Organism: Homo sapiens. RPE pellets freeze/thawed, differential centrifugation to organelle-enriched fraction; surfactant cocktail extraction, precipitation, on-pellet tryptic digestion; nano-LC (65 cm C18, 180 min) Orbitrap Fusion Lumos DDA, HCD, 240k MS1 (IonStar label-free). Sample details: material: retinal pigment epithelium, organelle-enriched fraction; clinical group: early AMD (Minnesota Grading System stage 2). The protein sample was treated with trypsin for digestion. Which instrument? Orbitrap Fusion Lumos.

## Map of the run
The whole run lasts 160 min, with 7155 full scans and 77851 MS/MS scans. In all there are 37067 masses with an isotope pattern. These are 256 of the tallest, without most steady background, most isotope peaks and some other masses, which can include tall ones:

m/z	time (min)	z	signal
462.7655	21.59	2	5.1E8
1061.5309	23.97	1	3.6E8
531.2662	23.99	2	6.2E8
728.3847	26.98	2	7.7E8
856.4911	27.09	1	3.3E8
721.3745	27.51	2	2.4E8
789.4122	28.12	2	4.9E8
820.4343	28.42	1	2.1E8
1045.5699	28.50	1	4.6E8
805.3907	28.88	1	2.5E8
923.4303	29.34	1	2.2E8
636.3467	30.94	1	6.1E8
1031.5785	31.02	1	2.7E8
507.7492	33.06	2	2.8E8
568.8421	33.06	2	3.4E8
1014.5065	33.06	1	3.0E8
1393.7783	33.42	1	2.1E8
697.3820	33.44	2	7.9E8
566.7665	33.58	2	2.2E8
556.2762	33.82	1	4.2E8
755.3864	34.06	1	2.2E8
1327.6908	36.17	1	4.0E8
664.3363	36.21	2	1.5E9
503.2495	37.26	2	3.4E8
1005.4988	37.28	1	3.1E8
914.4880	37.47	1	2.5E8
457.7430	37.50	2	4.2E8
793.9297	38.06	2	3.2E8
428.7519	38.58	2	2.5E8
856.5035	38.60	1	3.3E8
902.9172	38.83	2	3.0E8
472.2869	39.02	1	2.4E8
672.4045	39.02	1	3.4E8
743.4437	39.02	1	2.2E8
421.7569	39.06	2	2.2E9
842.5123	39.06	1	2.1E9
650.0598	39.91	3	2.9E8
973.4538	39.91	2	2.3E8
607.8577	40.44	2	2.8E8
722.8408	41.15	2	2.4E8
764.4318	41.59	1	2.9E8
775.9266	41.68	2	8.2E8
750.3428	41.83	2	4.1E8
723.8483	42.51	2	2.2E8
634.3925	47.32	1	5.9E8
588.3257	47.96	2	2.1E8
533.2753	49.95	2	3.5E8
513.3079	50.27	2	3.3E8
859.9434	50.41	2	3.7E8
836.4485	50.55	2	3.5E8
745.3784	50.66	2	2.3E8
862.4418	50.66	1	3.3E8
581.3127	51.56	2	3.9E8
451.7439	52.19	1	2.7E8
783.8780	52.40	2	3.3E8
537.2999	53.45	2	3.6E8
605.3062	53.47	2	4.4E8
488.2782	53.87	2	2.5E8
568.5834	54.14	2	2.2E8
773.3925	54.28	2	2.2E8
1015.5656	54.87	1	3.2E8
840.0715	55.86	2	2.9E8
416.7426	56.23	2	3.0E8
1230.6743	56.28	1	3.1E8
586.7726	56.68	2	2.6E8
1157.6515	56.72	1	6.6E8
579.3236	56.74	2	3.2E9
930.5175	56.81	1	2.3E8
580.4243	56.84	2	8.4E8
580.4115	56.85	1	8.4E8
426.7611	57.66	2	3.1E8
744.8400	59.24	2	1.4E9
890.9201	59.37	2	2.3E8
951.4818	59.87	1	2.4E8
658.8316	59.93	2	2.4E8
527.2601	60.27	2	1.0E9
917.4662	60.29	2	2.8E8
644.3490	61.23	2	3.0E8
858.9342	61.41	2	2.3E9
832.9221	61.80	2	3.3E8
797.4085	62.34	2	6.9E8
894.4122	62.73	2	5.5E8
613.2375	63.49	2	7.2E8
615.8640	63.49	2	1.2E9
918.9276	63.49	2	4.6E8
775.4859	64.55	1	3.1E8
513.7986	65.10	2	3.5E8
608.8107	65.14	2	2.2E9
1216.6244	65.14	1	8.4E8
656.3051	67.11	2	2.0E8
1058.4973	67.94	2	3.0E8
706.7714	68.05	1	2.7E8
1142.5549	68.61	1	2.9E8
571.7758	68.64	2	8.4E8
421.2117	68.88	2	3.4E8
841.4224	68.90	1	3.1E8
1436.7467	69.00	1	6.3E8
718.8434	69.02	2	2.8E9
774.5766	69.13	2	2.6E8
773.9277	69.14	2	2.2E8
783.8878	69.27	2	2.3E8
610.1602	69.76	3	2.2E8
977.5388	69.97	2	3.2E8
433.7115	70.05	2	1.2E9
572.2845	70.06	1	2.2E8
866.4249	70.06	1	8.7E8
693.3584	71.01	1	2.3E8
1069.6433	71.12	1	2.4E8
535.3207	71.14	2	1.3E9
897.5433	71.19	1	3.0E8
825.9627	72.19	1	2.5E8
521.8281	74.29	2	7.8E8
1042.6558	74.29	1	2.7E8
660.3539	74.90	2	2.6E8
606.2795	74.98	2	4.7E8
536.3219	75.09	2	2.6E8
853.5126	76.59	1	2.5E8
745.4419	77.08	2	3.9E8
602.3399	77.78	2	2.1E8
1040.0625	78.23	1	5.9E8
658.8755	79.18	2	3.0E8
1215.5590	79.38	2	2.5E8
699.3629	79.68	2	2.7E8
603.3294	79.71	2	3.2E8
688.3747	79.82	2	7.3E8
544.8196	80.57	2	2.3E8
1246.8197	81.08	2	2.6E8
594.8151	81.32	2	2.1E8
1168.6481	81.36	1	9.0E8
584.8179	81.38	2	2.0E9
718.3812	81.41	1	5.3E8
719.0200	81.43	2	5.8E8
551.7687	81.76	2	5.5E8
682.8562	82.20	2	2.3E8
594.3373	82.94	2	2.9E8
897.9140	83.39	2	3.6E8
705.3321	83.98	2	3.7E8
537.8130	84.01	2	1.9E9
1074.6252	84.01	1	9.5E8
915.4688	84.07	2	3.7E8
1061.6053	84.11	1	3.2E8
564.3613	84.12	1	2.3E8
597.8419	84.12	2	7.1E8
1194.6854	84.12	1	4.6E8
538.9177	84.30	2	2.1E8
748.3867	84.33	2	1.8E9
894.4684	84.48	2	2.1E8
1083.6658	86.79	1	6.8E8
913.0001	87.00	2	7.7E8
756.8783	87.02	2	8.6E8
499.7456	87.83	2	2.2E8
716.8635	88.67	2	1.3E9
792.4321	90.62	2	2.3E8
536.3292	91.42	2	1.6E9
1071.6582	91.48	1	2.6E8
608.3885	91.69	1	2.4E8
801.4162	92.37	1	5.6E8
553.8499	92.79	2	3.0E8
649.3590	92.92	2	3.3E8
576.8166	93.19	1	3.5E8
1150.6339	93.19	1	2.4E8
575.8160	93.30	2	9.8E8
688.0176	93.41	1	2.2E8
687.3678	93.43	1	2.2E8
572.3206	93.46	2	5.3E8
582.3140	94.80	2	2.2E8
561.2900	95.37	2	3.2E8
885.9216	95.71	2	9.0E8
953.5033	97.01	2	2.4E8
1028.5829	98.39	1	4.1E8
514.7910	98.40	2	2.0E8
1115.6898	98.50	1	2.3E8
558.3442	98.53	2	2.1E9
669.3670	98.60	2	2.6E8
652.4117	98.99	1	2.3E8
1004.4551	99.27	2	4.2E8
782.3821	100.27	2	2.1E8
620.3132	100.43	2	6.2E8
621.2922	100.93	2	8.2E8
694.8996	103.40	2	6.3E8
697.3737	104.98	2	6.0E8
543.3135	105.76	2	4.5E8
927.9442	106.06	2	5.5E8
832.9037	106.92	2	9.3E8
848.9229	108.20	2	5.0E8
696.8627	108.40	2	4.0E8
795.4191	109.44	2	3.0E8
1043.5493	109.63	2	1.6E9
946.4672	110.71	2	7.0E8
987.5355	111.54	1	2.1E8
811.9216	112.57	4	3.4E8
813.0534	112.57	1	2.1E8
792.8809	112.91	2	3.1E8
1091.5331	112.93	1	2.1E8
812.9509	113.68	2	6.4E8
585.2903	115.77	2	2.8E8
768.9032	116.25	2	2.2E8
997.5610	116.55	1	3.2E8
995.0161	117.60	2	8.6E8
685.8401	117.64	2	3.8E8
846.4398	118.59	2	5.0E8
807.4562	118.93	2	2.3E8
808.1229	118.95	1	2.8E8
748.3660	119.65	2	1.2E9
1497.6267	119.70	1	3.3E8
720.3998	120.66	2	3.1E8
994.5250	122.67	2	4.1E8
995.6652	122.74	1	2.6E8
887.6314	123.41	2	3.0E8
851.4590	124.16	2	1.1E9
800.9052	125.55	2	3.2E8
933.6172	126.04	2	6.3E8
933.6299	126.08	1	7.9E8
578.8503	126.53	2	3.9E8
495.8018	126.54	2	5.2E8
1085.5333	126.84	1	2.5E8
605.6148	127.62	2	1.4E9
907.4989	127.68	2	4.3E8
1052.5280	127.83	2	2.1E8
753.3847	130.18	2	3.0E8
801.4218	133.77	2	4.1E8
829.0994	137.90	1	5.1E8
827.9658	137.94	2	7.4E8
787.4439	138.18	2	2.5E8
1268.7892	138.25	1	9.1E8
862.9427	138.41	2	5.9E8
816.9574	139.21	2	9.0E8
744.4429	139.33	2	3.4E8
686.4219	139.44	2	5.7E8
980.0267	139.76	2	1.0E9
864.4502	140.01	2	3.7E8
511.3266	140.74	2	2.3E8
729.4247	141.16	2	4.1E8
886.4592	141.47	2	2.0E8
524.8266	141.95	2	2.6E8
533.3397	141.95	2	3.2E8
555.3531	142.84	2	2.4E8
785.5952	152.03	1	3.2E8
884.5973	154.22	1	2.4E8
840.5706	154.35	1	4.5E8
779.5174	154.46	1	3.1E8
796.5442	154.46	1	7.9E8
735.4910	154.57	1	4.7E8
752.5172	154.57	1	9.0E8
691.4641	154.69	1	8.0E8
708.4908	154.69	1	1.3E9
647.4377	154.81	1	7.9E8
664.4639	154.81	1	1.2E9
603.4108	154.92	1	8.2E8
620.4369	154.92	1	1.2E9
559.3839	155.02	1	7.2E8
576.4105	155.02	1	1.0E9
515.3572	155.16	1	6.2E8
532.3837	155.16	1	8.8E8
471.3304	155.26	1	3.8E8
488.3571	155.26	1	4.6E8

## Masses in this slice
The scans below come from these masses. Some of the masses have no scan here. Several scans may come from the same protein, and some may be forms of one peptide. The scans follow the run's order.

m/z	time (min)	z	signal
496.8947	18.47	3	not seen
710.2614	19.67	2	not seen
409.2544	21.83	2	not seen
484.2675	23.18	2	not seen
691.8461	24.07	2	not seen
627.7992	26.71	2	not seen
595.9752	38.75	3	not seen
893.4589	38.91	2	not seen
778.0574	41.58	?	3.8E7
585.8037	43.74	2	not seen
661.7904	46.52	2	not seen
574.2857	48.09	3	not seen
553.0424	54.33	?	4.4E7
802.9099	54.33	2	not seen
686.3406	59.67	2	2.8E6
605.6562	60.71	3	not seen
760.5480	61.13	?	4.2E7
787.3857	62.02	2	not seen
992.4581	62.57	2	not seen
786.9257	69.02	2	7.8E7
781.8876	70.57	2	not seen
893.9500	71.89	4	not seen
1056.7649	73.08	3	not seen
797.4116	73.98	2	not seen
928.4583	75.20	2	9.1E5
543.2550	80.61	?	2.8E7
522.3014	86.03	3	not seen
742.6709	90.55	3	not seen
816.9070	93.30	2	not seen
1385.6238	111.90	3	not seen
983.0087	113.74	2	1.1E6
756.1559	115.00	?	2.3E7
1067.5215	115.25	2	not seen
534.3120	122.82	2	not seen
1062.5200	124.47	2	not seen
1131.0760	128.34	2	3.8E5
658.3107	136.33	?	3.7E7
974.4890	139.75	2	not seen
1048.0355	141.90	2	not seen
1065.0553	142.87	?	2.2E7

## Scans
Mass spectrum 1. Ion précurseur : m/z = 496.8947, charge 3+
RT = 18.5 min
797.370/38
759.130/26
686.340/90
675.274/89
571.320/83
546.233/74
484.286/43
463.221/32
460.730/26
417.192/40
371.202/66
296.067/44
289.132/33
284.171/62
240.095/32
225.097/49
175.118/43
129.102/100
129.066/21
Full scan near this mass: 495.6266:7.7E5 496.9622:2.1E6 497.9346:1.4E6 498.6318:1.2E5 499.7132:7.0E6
Explained peaks:
  284.171 y2
  371.202 y3
  484.286 y4
  571.320 y5
  686.340 y6
  289.132 b2
  417.192 b3
  546.233 b4
  675.274 b5
  129.102 y1-H2O
  797.370 y7-NH3
  463.221 y8-H2O^2
  225.097 internal SH
Match: KC[Carbamidomethyl]QEEQDSLSHK (99%)
Source protein: Cerebellar degeneration-related protein 2 (CDR2, Q01850)

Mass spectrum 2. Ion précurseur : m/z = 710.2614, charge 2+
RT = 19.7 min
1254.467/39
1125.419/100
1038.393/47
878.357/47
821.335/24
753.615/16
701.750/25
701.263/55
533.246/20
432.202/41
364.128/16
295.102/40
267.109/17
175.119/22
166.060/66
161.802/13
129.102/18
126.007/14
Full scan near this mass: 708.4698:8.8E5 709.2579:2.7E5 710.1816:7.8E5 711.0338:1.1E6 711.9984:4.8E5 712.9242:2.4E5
Explained peaks:
  175.119 y1
  432.202 y3
  533.246 y4
  821.335 y6
  878.357 y7
  1038.393 y8
  1125.419 y9
  1254.467 y10
  166.060 b1
  295.102 b2
  364.128 b6^2
  267.109 a2
  701.263 precursor-H2O^2
  701.750 precursor-NH3^2
Match: [Formyl]-HESC[Carbamidomethyl]GQC[Carbamidomethyl]TPC[Carbamidomethyl]R (90%)
Source protein: NADH dehydrogenase [ubiquinone] flavoprotein 1, mitochondrial (NDUFV1, P49821)

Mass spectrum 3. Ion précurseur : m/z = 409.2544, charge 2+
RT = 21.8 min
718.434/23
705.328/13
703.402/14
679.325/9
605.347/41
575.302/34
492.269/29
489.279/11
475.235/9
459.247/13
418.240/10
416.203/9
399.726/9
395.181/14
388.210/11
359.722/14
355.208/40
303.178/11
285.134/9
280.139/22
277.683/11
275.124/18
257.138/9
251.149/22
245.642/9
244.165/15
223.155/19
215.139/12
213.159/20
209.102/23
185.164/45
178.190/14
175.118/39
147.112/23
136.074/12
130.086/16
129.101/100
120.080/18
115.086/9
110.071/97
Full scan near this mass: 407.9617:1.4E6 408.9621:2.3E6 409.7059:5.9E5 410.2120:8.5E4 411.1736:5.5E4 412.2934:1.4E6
Explained peaks:
  147.112 y1
  355.208 y3
  492.269 y4
  605.347 y5
  303.178 y5^2
  718.434 y6
  359.722 y6^2
  213.159 b2
  129.101 y1-H2O
  130.086 y1-NH3
  475.235 y4-NH3
  185.164 a2
  209.102 internal HA
  223.155 internal LH-CO
  251.149 internal LH
  275.124 internal HH
  388.210 internal LHH
  459.247 internal LHHA
  110.071 Imm-H
Match: VLLHHAK (99%)
Source protein: Patatin-like phospholipase domain-containing protein 6 (PNPLA6, Q8IY17)

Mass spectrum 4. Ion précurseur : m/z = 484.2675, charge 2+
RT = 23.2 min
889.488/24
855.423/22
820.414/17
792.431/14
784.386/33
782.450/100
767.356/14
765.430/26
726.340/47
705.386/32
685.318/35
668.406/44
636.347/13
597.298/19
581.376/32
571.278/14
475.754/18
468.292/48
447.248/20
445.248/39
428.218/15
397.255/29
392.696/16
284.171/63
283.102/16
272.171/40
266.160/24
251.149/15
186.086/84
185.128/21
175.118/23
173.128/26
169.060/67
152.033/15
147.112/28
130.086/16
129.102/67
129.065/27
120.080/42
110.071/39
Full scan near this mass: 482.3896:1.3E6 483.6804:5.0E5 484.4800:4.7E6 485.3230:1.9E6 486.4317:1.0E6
Explained peaks:
  147.112 y1
  284.171 y2
  397.255 y3
  468.292 y4
  581.376 y5
  668.406 y6
  782.450 y7
  186.086 b2
  571.278 b6
  129.102 y1-H2O
  130.086 y1-NH3
  266.160 y2-H2O
  447.248 y8-NH3^2
  169.060 b2-NH3
  283.102 b3-NH3
  475.754 precursor-NH3^2
  185.128 internal LA
  251.149 internal LH
  110.071 Imm-H
Match: GQNSLALHK (99%)
Source protein: Ras-related protein Ral-A (RALA, P11233)

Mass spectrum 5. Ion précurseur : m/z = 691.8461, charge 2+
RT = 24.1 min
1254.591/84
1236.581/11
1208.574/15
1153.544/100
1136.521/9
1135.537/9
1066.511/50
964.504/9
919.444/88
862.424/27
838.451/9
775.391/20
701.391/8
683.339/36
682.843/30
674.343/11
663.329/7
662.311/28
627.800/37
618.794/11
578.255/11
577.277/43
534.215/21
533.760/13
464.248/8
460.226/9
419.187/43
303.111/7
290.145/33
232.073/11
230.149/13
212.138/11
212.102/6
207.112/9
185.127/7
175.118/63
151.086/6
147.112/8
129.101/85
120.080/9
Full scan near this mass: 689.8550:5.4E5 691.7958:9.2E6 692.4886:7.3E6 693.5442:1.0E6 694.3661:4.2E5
Explained peaks:
  175.118 y1
  290.145 y2
  419.187 y3
  534.215 y4
  662.311 y5
  775.391 y6
  862.424 y7
  919.444 y8
  460.226 y8^2
  1066.511 y9
  533.760 y9^2
  1153.544 y10
  577.277 y10^2
  1254.591 y11
  627.800 y11^2
  230.149 b2
  464.248 b4
  964.504 b9
  1208.574 b11
  1135.537 y10-H2O
  1136.521 y10-NH3
  1236.581 y11-H2O
  618.794 y11-H2O^2
  212.138 b2-H2O
  682.843 precursor-H2O^2
  683.339 precursor-NH3^2
  120.080 Imm-F
Match: KTSFGSLKDEDR (99%)
Source protein: NADH dehydrogenase [ubiquinone] flavoprotein 1, mitochondrial (NDUFV1, P49821)

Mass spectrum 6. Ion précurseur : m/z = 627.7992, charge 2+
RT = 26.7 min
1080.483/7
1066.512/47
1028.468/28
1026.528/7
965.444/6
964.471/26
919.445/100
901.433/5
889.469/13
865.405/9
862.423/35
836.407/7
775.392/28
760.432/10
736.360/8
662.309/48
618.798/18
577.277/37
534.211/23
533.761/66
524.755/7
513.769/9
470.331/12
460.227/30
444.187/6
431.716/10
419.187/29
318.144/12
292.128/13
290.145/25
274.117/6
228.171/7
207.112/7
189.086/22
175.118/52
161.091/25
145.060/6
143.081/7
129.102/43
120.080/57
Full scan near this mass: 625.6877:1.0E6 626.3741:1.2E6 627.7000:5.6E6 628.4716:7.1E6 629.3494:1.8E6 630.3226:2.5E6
Relative to scan 5, the neutral mass is about 128.09 Da lighter. Recurring here: that scan's y5, y6, y7, y8, y8^2, y9, y9^2 and y10^2. Moved by the same mass: that scan's b9 to 836.407 (b8 here), b11 to 1080.483 (b10 here).
Explained peaks:
  175.118 y1
  290.145 y2
  419.187 y3
  534.211 y4
  662.309 y5
  775.392 y6
  862.423 y7
  431.716 y7^2
  919.445 y8
  460.227 y8^2
  1066.512 y9
  533.761 y9^2
  577.277 y10^2
  189.086 b2
  836.407 b8
  1080.483 b10
  901.433 y8-H2O
  524.755 y9-H2O^2
  318.144 b3-H2O
  161.091 a2
  618.798 precursor-H2O^2
  145.060 internal GS
  274.117 internal SFG-H2O
  292.128 internal SFG
  120.080 Imm-F
Match: TSFGSLKDEDR (99%)
Source protein: NADH dehydrogenase [ubiquinone] flavoprotein 1, mitochondrial (NDUFV1, P49821)

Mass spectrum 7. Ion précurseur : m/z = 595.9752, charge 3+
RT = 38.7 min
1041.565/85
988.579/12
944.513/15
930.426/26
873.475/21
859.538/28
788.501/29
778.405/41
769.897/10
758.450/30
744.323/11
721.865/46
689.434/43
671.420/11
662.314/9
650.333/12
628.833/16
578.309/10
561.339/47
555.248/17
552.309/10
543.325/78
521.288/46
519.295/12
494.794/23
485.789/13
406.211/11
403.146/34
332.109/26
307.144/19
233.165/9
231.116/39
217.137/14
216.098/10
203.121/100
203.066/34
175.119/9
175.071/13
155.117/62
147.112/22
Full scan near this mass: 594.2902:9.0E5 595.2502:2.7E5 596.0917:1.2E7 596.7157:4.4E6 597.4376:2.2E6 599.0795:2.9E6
Explained peaks:
  175.119 y1
  543.325 y5
  671.420 y6
  758.450 y7
  873.475 y8
  944.513 y9
  1041.565 y10
  521.288 y10^2
  578.309 y11^2
  628.833 y12^2
  721.865 y14^2
  778.405 y15^2
  231.116 b2
  769.897 y15-NH3^2
  662.314 b13-NH3^2
  203.121 a2
  175.071 internal DS-CO
  203.066 internal DS
  216.098 internal TN
Match: VMLGETNPADSKPGTIR (99%)
Source protein: Isoform 3 of Nucleoside diphosphate kinase B (NME2, P22392-2) (or a close relative)

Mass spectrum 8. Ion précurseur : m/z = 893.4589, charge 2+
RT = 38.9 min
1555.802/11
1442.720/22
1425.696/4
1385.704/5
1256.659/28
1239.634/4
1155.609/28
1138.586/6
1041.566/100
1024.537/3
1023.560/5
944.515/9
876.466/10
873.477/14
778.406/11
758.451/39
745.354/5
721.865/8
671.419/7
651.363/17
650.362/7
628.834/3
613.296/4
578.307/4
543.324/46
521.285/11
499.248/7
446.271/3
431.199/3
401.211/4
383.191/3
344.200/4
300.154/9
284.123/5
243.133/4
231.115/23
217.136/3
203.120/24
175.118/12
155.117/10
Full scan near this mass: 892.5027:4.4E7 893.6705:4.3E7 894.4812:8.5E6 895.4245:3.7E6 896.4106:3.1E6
Same neutral mass as scan 7, in a different charge state and at about the same time. Recurring here: scan 7's y8, y9, y10, y10^2, y11^2, y12^2, y14^2 and y15^2.
Explained peaks:
  175.118 y1
  446.271 y4
  543.324 y5
  671.419 y6
  758.451 y7
  873.477 y8
  944.515 y9
  1041.566 y10
  521.285 y10^2
  1155.609 y11
  578.307 y11^2
  1256.659 y12
  628.834 y12^2
  1385.704 y13
  1442.720 y14
  721.865 y14^2
  1555.802 y15
  778.406 y15^2
  231.115 b2
  344.200 b3
  745.354 b7
  1023.560 y10-H2O
  1024.537 y10-NH3
  1138.586 y11-NH3
  1239.634 y12-NH3
  1425.696 y14-NH3
  613.296 b6-H2O
  203.120 a2
  284.123 internal PAD
  300.154 internal LGE
  499.248 internal PADSK
Match: VMLGETNPADSKPGTIR (99%)
Source protein: Isoform 3 of Nucleoside diphosphate kinase B (NME2, P22392-2) (or a close relative)

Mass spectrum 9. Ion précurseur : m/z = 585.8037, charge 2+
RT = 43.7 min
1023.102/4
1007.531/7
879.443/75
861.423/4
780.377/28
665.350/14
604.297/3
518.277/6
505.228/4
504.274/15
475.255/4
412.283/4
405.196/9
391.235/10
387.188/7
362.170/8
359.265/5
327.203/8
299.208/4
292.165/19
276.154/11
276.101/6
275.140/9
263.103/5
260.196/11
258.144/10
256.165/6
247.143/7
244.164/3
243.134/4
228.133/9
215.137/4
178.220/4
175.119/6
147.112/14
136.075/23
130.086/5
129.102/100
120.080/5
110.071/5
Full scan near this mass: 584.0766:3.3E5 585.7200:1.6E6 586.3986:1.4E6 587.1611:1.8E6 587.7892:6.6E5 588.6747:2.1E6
Explained peaks:
  147.112 y1
  276.154 y2
  405.196 y3
  518.277 y4
  665.350 y5
  780.377 y6
  879.443 y7
  1007.531 y8
  504.274 y8^2
  292.165 b2
  391.235 b3
  129.102 y1-H2O
  130.086 y1-NH3
  258.144 y2-H2O
  387.188 y3-H2O
  861.423 y7-H2O
  275.140 b2-NH3
  215.137 internal IE-CO
  243.134 internal IE
  263.103 internal DF
  362.170 internal VDF
  475.255 internal VDFI
  505.228 internal DFIE
  120.080 Imm-F
  136.075 Imm-Y
Match: YKVDFIEEK (99%)
Source protein: Large ribosomal subunit protein mL39 (MRPL39, Q9NYK5)

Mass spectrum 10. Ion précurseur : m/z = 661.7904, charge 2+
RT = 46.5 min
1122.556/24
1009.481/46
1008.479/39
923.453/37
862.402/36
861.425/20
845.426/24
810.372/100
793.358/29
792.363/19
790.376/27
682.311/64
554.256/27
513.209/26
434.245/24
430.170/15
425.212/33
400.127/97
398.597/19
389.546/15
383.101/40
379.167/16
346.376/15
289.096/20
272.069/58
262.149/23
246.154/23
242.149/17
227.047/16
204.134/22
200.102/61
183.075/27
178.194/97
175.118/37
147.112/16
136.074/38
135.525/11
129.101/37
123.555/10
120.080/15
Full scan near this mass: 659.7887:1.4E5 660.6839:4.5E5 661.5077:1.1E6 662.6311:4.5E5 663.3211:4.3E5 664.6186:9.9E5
Explained peaks:
  175.118 y1
  262.149 y2
  425.212 y3
  554.256 y4
  682.311 y5
  810.372 y6
  923.453 y7
  289.096 b2
  400.127 b3
  513.209 b4
  792.363 y6-H2O
  272.069 b2-NH3
  383.101 b3-NH3
  242.149 internal LQ
  136.074 Imm-Y
Match: C[Carbamidomethyl]QQ[Ammonia-loss]LQQEYSR (65%) / C[Carbamidomethyl]Q[Ammonia-loss]QLQQEYSR (5%)
Source protein: CDK5 regulatory subunit-associated protein 3 (CDK5RAP3, Q96JB5), if the peptide is right

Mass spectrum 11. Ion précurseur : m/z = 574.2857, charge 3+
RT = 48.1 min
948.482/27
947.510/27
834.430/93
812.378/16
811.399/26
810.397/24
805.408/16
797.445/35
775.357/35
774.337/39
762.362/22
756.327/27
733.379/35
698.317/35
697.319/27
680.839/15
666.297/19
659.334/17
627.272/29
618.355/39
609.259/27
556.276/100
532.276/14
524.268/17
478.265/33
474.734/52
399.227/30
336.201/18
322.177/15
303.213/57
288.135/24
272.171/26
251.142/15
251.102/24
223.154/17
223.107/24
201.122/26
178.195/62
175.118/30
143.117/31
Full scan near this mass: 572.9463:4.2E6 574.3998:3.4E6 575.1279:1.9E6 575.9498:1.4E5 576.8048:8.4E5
Explained peaks:
  175.118 y1
  303.213 y2
  618.355 y5
  733.379 y6
  834.430 y7
  947.510 y8
  627.272 b6
  774.337 b7
  609.259 b6-H2O
  756.327 b7-H2O
Match: HETTASFLTDSLDKR (99%)
Source protein: A-kinase anchor protein 10, mitochondrial (AKAP10, O43572)

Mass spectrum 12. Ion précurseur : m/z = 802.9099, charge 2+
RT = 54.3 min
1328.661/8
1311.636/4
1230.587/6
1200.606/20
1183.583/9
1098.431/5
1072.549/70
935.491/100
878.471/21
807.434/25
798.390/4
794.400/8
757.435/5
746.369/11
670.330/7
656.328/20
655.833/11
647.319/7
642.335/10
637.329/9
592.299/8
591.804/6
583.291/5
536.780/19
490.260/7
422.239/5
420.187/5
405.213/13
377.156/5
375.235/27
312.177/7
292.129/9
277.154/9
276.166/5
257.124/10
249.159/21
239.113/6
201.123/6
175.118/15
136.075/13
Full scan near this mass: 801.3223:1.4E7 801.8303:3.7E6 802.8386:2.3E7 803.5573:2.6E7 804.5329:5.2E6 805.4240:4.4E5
Explained peaks:
  175.118 y1
  276.166 y2
  375.235 y3
  490.260 y4
  637.329 y5
  807.434 y7
  878.471 y8
  935.491 y9
  1072.549 y10
  536.780 y10^2
  1200.606 y11
  1328.661 y12
  746.369 y13^2
  277.154 b2
  405.213 b3
  670.330 b5
  798.390 b7
  1230.587 b11
  1183.583 y11-NH3
  591.804 y11-H2O^2
  592.299 y11-NH3^2
  655.833 y12-H2O^2
  1311.636 b12-H2O
  656.328 b12-H2O^2
  249.159 a2
  642.335 a5
  794.400 precursor-NH3^2
  201.123 internal VT
  257.124 internal QQ
  292.129 internal YQ
  420.187 internal YQQ
  136.075 Imm-Y
Match: LYQQHGAGLFDVTR (99%)
Source protein: Tripeptidyl-peptidase 1 (TPP1, O14773)

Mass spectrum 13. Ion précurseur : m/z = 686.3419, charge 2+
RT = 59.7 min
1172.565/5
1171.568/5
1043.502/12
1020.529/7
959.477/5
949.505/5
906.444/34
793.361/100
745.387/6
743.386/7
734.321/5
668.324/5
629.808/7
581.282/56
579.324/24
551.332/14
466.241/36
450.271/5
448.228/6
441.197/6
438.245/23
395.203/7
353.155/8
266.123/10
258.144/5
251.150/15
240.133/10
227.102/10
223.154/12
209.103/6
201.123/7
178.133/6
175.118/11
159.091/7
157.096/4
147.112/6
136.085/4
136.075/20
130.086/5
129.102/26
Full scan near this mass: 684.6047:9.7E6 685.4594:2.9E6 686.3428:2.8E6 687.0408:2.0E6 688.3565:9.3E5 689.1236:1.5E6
Explained peaks:
  175.118 y1
  395.203 y3
  581.282 y4
  793.361 y6
  906.444 y7
  1043.502 y8
  1171.568 y10
  201.123 b2
  258.144 b3
  466.241 b5
  579.324 b6
  240.133 b3-H2O
  448.228 b5-H2O
  959.477 b9-H2O
  438.245 a5
  551.332 a6
  209.103 internal AH
  223.154 internal HL-CO
  251.150 internal HL
  266.123 internal GAH
  353.155 internal SGAH
  136.075 Imm-Y
  159.091 Imm-W
  1172.565 y10 isotope
Match: LSGAHLPDWGYR (99%)
Source protein: Protein O-mannosyl-transferase 1 (POMT1, Q9Y6A1)

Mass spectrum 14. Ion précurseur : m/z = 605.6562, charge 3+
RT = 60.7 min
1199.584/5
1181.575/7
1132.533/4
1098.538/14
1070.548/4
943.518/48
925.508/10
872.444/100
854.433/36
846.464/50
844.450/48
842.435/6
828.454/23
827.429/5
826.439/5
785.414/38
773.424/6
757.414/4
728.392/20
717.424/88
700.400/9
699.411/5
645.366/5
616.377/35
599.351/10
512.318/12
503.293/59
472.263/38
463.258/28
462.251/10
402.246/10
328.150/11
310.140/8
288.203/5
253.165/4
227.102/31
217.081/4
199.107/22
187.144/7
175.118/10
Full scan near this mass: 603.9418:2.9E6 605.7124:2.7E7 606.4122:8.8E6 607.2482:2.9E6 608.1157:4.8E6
Explained peaks:
  175.118 y1
  288.203 y2
  402.246 y3
  503.293 y4
  616.377 y5
  717.424 y6
  846.464 y7
  943.518 y8
  472.263 y8^2
  512.318 b4
  599.351 b5
  728.392 b6
  785.414 b7
  872.444 b8
  1098.538 b10
  1199.584 b11
  699.411 y6-H2O
  700.400 y6-NH3
  828.454 y7-H2O
  925.508 y8-H2O
  463.258 y8-H2O^2
  1070.548 y10-NH3
  842.435 y15-H2O^2
  253.165 b2-NH3
  854.433 b8-H2O
  1181.575 b11-H2O
  757.414 a7
  844.450 a8
  199.107 internal PE-CO
  217.081 internal ES
  227.102 internal PE
  310.140 internal PET-H2O
  328.150 internal PET
Match: LRLESEGSPETLTNLR (99%)
Source protein: Very-long-chain (3R)-3-hydroxyacyl-CoA dehydratase 3 (HACD3, Q9P035)

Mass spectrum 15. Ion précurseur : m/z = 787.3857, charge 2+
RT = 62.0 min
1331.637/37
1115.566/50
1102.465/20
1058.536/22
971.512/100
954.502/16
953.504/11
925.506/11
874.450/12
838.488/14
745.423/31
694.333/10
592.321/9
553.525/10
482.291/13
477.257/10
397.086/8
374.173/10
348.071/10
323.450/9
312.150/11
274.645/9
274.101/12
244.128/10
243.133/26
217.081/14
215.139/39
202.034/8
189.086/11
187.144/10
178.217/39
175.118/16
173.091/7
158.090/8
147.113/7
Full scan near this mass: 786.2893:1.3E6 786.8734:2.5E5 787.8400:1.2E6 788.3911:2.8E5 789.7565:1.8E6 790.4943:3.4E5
Explained peaks:
  175.118 y1
  745.423 y6
  971.512 y8
  1058.536 y9
  1115.566 y10
  1331.637 y12
  243.133 b2
  158.090 y1-NH3
  953.504 y8-H2O
  477.257 y8-H2O^2
  312.150 b3-H2O
  215.139 a2
  189.086 internal ES-CO
  217.081 internal ES
  274.101 internal SEG
Match: LESEGSPETLT[Formyl]NLR (45%) / LESEGSPET[Formyl]LTNLR (45%)
Source protein: Very-long-chain (3R)-3-hydroxyacyl-CoA dehydratase 3 (HACD3, Q9P035)

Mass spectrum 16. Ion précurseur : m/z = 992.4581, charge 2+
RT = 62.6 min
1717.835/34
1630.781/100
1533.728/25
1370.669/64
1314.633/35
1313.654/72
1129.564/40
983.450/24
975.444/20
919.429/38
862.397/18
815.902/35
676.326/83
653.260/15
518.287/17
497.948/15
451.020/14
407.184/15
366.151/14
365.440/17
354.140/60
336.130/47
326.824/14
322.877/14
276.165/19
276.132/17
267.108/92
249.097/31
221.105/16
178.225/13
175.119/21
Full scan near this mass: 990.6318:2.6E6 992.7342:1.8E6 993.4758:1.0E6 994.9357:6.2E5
Explained peaks:
  175.119 y1
  276.165 y2
  676.326 y6
  862.397 y7
  919.429 y8
  1129.564 y10
  1313.654 y12
  1370.669 y13
  1533.728 y14
  1630.781 y15
  815.902 y15^2
  1717.835 y16
  267.108 b2
  354.140 b3
  249.097 b2-H2O
  336.130 b3-H2O
  653.260 b6-H2O
  983.450 precursor-H2O^2
Match: EHSPYGPSPLGWPSSETR (99%)
Source protein: Melanoma inhibitory activity protein 2 (MIA2, Q96PC5)

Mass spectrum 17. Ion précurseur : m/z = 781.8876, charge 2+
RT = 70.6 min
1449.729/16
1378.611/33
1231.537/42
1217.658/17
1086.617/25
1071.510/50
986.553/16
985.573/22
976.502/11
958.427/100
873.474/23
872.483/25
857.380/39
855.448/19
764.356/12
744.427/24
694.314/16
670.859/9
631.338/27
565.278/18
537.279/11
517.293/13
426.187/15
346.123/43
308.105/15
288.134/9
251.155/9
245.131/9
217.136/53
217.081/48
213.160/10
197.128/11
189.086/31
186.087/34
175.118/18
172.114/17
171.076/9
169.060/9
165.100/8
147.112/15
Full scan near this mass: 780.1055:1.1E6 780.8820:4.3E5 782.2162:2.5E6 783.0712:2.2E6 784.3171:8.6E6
Explained peaks:
  147.112 y1
  517.293 y4
  631.338 y5
  744.427 y6
  872.483 y7
  985.573 y8
  1086.617 y9
  1217.658 y10
  217.081 b2
  346.123 b3
  855.448 y7-NH3
  189.086 a2
Match: SEEMTLQINELQK (99%)
Source protein: A-kinase anchor protein 9 (AKAP9, Q99996)

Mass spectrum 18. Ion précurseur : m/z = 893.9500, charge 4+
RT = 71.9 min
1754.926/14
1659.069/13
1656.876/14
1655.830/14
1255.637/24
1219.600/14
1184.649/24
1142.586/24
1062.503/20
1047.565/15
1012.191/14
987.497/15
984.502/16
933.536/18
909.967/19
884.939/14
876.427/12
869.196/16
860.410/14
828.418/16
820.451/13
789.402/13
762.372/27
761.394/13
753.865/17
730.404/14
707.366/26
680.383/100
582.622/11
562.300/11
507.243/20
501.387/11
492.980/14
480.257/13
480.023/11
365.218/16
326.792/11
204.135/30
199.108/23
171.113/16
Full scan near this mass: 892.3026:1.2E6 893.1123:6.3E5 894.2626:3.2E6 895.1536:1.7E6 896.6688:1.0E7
Explained peaks:
  204.135 y2
  507.243 y5
  707.366 y7
  820.451 y8
  933.536 y9
  1047.565 y10
  1184.649 y11
  1655.830 y16
  828.418 y16^2
  1754.926 y17
  984.502 y19^2
  199.108 b2
  987.497 b10
  753.865 b14^2
  860.410 b16^2
  909.967 b17^2
  171.113 a2
Match: TPLSAAAHTHPVYC[Carbamidomethyl]VNVVGTQNAHNLISISTDGK (85%)

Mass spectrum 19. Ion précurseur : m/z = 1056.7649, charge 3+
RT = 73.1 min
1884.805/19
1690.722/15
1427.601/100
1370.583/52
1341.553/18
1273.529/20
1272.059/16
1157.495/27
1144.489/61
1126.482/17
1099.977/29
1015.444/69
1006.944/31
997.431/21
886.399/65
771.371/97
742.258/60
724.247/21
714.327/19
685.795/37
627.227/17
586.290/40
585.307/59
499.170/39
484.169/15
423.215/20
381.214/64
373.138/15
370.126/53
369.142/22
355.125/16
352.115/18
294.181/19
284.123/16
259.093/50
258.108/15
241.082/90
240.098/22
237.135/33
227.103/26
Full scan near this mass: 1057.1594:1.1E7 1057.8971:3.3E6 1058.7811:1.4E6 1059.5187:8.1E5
Explained peaks:
  294.181 y2
  381.214 y3
  585.307 y5
  771.371 y7
  886.399 y8
  1015.444 y9
  1144.489 y10
  1273.529 y11
  1370.583 y12
  685.795 y12^2
  1427.601 y13
  1884.805 y18
  1006.944 y19^2
  1099.977 y21^2
  1157.495 y22^2
  241.082 b2
  370.126 b3
  499.170 b4
  627.227 b5
  742.258 b6
  1341.553 b12
  997.431 y9-H2O
  1126.482 y10-H2O
  352.115 b3-H2O
  724.247 b6-H2O
  227.103 internal PE
  240.098 internal EQ-H2O
  258.108 internal EQ
  259.093 internal EE
  284.123 internal EGP
  355.125 internal EQD-H2O
  373.138 internal EQD
Match: [Gln->pyro-Glu]-QEEEQDLDGEKGPSSEGPEEEDGEGFSFK (99%)
Source protein: Matrix-remodeling-associated protein 7 (MXRA7, P84157)

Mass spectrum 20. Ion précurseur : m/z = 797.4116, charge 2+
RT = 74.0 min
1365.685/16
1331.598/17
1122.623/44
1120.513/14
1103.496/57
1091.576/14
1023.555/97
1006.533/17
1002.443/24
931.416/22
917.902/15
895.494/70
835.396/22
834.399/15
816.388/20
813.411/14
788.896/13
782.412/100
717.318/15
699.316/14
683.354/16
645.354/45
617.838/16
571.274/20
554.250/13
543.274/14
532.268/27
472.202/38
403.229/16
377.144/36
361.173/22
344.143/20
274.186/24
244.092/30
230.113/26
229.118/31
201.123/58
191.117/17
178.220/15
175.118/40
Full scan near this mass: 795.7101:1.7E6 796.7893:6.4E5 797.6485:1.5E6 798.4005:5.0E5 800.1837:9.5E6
Explained peaks:
  175.118 y1
  274.186 y2
  403.229 y3
  532.268 y4
  645.354 y5
  782.412 y6
  895.494 y7
  1023.555 y8
  1122.623 y9
  683.354 y11^2
  229.118 b2
  344.143 b3
  472.202 b4
  571.274 b5
  1006.533 y8-NH3
  201.123 a2
  543.274 a5
  788.896 precursor-NH3^2
  244.092 internal DQ
Match: DLDQVQLHLEEVR (99%)
Source protein: Ventricular zone-expressed PH domain-containing protein homolog 1 (VEPH1, Q14D04)
Probably co-isolated: FNDITADVYSEYR/2 at m/z 796.86, with b3 377.144, y5 717.318, y6 816.388, y7 931.416, y8 1002.443, y9 1103.496, y11 1331.598

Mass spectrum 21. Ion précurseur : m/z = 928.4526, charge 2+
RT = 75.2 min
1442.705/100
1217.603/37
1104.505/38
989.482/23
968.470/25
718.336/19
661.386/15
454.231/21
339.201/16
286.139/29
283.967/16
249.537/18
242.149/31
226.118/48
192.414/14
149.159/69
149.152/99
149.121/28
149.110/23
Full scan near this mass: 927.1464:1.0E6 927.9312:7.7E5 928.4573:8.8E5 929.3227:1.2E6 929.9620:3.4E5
Explained peaks:
  718.336 y6
  989.482 y9
  1104.505 y10
  1217.603 y11
  1442.705 y13
  286.139 b3
  339.201 internal IQP
  454.231 internal DIQP
Match: GDIQPQLDSALQDVNDK (90%)
Source protein: Protein MTSS 1 (MTSS1, O43312)

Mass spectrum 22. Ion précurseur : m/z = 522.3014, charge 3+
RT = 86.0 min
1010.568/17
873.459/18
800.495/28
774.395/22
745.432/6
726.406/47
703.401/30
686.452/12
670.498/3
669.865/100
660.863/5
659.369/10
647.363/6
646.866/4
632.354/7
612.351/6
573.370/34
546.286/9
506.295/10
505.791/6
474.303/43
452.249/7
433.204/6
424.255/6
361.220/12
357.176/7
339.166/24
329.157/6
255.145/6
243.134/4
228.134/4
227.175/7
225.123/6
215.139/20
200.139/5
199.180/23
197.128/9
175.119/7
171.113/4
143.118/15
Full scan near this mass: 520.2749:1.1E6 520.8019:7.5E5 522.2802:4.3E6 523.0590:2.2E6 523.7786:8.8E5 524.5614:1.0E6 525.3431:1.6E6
Explained peaks:
  175.119 y1
  703.401 y6
  1010.568 y9
  505.791 y9^2
  612.351 y11^2
  669.865 y12^2
  726.406 y13^2
  227.175 b2
  647.363 b12^2
  255.145 y2-NH3
  660.863 y12-H2O^2
  199.180 a2
  143.118 internal LG-CO
  171.113 internal LG
  200.139 internal LN-CO
  228.134 internal LN
  329.157 internal S[Formyl]GR
Match: ILS[Formyl]GRPPLGFLNPR (90%)
Source protein: Tripeptidyl-peptidase 1 (TPP1, O14773)

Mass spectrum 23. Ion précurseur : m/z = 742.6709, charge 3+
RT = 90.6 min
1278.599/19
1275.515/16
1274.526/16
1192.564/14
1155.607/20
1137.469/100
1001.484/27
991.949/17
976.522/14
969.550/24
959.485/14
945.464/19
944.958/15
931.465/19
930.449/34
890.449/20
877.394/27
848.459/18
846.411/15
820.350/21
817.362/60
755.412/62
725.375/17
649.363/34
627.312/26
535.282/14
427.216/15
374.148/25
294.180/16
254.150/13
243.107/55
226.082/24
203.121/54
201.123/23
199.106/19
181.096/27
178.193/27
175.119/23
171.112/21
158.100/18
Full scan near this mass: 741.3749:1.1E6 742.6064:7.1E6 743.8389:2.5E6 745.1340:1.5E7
Explained peaks: none
Match: unassigned

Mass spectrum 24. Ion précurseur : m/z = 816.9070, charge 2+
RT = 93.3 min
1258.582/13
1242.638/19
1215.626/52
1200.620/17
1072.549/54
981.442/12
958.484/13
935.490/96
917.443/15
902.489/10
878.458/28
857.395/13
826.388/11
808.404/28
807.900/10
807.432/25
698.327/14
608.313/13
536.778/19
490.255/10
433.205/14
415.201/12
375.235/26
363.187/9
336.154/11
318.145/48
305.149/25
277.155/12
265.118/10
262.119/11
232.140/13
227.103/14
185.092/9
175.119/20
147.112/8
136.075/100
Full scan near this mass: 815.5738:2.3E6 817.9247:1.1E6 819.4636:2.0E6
Compared with scan 12, the neutral mass is about 27.99 Da heavier. Shared peaks include that scan's y3, y4, y7, y8, y9, y10, y10^2 and y11. Shifted by that mass: that scan's b2 to 305.149, b3 to 433.205, b5 to 698.327, b7 to 826.388, b11 to 1258.582.
Explained peaks:
  175.119 y1
  375.235 y3
  490.255 y4
  807.432 y7
  878.458 y8
  935.490 y9
  1072.549 y10
  536.778 y10^2
  1200.620 y11
  305.149 b2
  433.205 b3
  698.327 b5
  826.388 b7
  1258.582 b11
  415.201 b3-H2O
  277.155 a2
  807.900 precursor-H2O^2
  808.404 precursor-NH3^2
  136.075 Imm-Y
Match: [Formyl]-LYQQHGAGLFDVTR (85%)
Source protein: Tripeptidyl-peptidase 1 (TPP1, O14773)

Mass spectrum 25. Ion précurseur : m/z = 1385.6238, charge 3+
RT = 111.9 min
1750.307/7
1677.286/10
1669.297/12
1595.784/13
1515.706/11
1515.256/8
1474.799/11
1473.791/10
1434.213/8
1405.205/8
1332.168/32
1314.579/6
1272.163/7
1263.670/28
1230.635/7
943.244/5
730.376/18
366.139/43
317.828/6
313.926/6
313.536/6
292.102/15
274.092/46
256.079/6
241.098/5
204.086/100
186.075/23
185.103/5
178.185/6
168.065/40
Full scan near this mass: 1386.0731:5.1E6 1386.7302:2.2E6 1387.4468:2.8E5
Explained peaks: none
Match: unknown

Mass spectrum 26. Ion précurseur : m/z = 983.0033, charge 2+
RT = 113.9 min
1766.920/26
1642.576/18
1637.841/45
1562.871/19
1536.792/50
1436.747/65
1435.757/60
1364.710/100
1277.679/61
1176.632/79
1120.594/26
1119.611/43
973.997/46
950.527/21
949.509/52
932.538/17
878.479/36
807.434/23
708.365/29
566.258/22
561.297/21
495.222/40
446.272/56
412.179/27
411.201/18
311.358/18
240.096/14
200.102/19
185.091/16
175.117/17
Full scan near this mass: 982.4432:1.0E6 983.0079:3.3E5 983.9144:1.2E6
Explained peaks:
  175.117 y1
  446.272 y4
  561.297 y5
  708.365 y6
  807.434 y7
  878.479 y8
  949.509 y9
  1119.611 y11
  1176.632 y12
  1277.679 y13
  1364.710 y14
  1435.757 y15
  1536.792 y16
  1637.841 y17
  200.102 b2
  240.096 b3-NH3
  411.201 b5-H2O
  412.179 b5-NH3
  973.997 precursor-H2O^2
Match: QAGATTASTGGLAAVFDTVAR (99%)
Source protein: Phosphatidylinositol N-acetylglucosaminyltransferase subunit Q (PIGQ, Q9BRB3)

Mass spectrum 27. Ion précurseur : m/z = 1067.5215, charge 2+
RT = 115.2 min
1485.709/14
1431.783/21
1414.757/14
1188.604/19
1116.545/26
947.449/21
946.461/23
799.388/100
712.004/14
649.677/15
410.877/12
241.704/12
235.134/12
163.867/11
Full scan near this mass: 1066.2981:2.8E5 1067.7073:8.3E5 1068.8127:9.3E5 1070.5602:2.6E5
Explained peaks:
  799.388 y7
  946.461 y8
  1116.545 y10
  947.449 b9
  1188.604 b12
Match: TLM[Oxidation]SAEANLAGLFPPNGMQR (60%)
Source protein: Lysosomal acid phosphatase (ACP2, P11117), if the peptide is right

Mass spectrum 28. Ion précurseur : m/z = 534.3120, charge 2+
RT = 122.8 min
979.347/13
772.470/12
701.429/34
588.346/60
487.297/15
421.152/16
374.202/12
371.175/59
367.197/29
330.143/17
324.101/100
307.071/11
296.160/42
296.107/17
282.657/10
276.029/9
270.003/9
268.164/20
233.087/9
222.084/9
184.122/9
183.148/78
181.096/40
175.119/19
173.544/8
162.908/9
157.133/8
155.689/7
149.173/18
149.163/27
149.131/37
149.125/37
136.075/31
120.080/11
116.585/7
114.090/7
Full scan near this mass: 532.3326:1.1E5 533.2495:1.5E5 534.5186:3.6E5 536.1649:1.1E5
Explained peaks:
  175.119 y1
  487.297 y4
  588.346 y5
  701.429 y6
  772.470 y7
  296.160 b3
  367.197 b4
  268.164 a3
Match: [Gln->pyro-Glu]-QLAALTQAIR (99%)
Source protein: Sickle tail protein homolog (KIAA1217, Q5T5P2)

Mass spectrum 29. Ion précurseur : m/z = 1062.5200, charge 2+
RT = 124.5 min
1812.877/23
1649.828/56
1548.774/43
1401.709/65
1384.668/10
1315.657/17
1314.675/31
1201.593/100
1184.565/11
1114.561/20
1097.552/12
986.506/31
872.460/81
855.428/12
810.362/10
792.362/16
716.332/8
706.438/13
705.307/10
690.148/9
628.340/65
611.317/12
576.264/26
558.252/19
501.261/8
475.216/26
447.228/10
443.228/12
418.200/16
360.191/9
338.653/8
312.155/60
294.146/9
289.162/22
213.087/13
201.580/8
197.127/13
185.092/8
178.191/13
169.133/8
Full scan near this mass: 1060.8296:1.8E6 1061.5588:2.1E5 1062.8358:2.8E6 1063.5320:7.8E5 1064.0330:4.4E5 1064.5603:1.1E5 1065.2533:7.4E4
Explained peaks:
  289.162 y2
  418.200 y3
  628.340 y5
  872.460 y7
  986.506 y8
  1114.561 y9
  1201.593 y10
  1314.675 y11
  1401.709 y12
  1548.774 y13
  1649.828 y14
  1812.877 y15
  213.087 b2
  312.155 b3
  475.216 b4
  576.264 b5
  810.362 b7
  611.317 y5-NH3
  855.428 y7-NH3
  1184.565 y10-NH3
  1384.668 y12-NH3
  294.146 b3-H2O
  558.252 b5-H2O
  792.362 b7-H2O
  185.092 a2
  169.133 internal PV-CO
  197.127 internal PV
  360.191 internal PVY
Match: DPVYTFSISQNPFPIENR (99%)
Source protein: Nuclear protein localization protein 4 homolog (NPLOC4, Q8TAT6)

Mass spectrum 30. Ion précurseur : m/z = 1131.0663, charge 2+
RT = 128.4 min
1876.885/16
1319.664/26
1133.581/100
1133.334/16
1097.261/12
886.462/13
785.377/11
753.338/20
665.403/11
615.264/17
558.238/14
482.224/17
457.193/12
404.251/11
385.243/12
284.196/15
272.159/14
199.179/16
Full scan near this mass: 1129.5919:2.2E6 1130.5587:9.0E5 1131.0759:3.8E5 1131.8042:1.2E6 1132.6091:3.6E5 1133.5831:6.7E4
Explained peaks:
  753.338 y6
  1133.581 y10
  1319.664 y11
  1876.885 y16
  284.196 b3
  385.243 b4
  199.179 a2
  272.159 internal LGT
  457.193 internal PTEE
  558.238 internal PTEET
Match: ILGTPTEETWPGILSNEEFK (90%)
Source protein: Cyclin-dependent kinase 16 (CDK16, Q00536)

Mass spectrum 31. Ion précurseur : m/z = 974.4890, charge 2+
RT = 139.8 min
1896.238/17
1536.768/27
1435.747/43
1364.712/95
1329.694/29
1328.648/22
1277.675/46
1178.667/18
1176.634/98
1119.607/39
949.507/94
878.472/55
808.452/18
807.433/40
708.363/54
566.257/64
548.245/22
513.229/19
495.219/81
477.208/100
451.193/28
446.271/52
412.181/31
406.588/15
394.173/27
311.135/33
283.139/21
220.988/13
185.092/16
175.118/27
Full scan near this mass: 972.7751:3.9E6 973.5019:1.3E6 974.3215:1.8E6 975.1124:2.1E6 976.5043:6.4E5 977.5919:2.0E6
Compared with scan 26, the neutral mass is about 17.03 Da lighter. Recurring here: scan 26's y7, y8, y9, y11, y12, y13, y14 and y15.
Explained peaks:
  175.118 y1
  446.271 y4
  708.363 y6
  807.433 y7
  878.472 y8
  949.507 y9
  1119.607 y11
  1176.634 y12
  1277.675 y13
  1364.712 y14
  1435.747 y15
  311.135 b4
  412.181 b5
  513.229 b6
  394.173 b5-H2O
  495.219 b6-H2O
  566.257 b7-H2O
  283.139 a4
Match: [Gln->pyro-Glu]-QAGATTASTGGLAAVFDTVAR (99%)
Source protein: Phosphatidylinositol N-acetylglucosaminyltransferase subunit Q (PIGQ, Q9BRB3)

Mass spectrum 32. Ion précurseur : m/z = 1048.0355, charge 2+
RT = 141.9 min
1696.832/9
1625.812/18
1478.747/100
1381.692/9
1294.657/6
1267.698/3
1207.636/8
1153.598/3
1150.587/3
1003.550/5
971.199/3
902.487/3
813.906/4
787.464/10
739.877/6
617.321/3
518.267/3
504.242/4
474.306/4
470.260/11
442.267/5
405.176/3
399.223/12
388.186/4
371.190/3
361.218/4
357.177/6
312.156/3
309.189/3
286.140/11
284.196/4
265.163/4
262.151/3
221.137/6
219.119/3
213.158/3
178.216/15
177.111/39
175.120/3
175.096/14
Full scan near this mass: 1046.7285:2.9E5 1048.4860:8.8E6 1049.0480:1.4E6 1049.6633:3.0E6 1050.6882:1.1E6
Explained peaks:
  175.120 y1
  262.151 y2
  361.218 y3
  474.306 y4
  787.464 y7
  902.487 y8
  1003.550 y9
  1207.636 y11
  1294.657 y12
  1381.692 y13
  1478.747 y14
  739.877 y14^2
  1625.812 y15
  1696.832 y16
  286.140 b3
  399.223 b4
  470.260 b5
  617.321 b6
  442.267 a5
  213.158 internal VL
  284.196 internal VLA
Match: ADVLAFPSSGFTDLAEIVSR (99%)
Source protein: Patatin-like phospholipase domain-containing protein 6 (PNPLA6, Q8IY17)

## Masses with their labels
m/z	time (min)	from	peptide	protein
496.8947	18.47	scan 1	KC[Carbamidomethyl]QEEQDSLSHK	CDR2
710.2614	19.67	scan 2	[Formyl]-HESC[Carbamidomethyl]GQC[Carbamidomethyl]TPC[Carbamidomethyl]R	NDUFV1
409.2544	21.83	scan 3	VLLHHAK	PNPLA6
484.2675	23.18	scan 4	GQNSLALHK	RALA
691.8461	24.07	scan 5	KTSFGSLKDEDR	NDUFV1
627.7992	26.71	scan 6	TSFGSLKDEDR	NDUFV1
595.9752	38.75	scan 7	VMLGETNPADSKPGTIR	NME2 (or a close relative)
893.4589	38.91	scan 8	VMLGETNPADSKPGTIR	NME2 (or a close relative)
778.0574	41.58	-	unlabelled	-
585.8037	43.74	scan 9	YKVDFIEEK	MRPL39
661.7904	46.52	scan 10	C[Carbamidomethyl]QQ[Ammonia-loss]LQQEYSR (uncertain)	CDK5RAP3, if the peptide is right
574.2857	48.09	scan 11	HETTASFLTDSLDKR	AKAP10
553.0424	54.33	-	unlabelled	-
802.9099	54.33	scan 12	LYQQHGAGLFDVTR	TPP1
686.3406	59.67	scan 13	LSGAHLPDWGYR	POMT1
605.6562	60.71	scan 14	LRLESEGSPETLTNLR	HACD3
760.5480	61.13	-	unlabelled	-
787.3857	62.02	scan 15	LESEGSPETLT[Formyl]NLR (site uncertain)	HACD3
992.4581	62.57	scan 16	EHSPYGPSPLGWPSSETR	MIA2
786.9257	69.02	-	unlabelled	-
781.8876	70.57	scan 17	SEEMTLQINELQK	AKAP9
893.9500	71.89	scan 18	TPLSAAAHTHPVYC[Carbamidomethyl]VNVVGTQNAHNLISISTDGK	-
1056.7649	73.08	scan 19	[Gln->pyro-Glu]-QEEEQDLDGEKGPSSEGPEEEDGEGFSFK	MXRA7
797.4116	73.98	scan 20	DLDQVQLHLEEVR	VEPH1
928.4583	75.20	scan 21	GDIQPQLDSALQDVNDK	MTSS1
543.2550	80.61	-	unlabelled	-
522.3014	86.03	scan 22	ILS[Formyl]GRPPLGFLNPR	TPP1
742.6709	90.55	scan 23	unlabelled	-
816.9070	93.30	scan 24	[Formyl]-LYQQHGAGLFDVTR	TPP1
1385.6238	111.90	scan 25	unlabelled	-
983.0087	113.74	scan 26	QAGATTASTGGLAAVFDTVAR	PIGQ
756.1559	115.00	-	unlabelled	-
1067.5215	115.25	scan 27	TLM[Oxidation]SAEANLAGLFPPNGMQR (uncertain)	ACP2, if the peptide is right
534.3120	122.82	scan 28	[Gln->pyro-Glu]-QLAALTQAIR	KIAA1217
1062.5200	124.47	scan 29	DPVYTFSISQNPFPIENR	NPLOC4
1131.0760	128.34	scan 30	ILGTPTEETWPGILSNEEFK	CDK16
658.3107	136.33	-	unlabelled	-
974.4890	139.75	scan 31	[Gln->pyro-Glu]-QAGATTASTGGLAAVFDTVAR	PIGQ
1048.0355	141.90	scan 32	ADVLAFPSSGFTDLAEIVSR	PNPLA6
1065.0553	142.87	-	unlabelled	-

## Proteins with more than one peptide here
- Scans 2, 5 and 6: 3 peptides of NADH dehydrogenase [ubiquinone] flavoprotein 1, mitochondrial (NDUFV1, P49821). These scans cover residues 29-40 and 376-386 of its 464 residues.
- Scans 3 and 32: 2 peptides of Patatin-like phospholipase domain-containing protein 6 (PNPLA6, Q8IY17). These scans cover residues 528-534 and 1281-1300 of its 1375 residues.
- Scans 12, 22 and 24: 2 peptides of Tripeptidyl-peptidase 1 (TPP1, O14773). These scans cover residues 493-520 of its 563 residues.
- Scans 14 and 15: 2 peptides of Very-long-chain (3R)-3-hydroxyacyl-CoA dehydratase 3 (HACD3, Q9P035). These scans cover residues 131-146 of its 362 residues.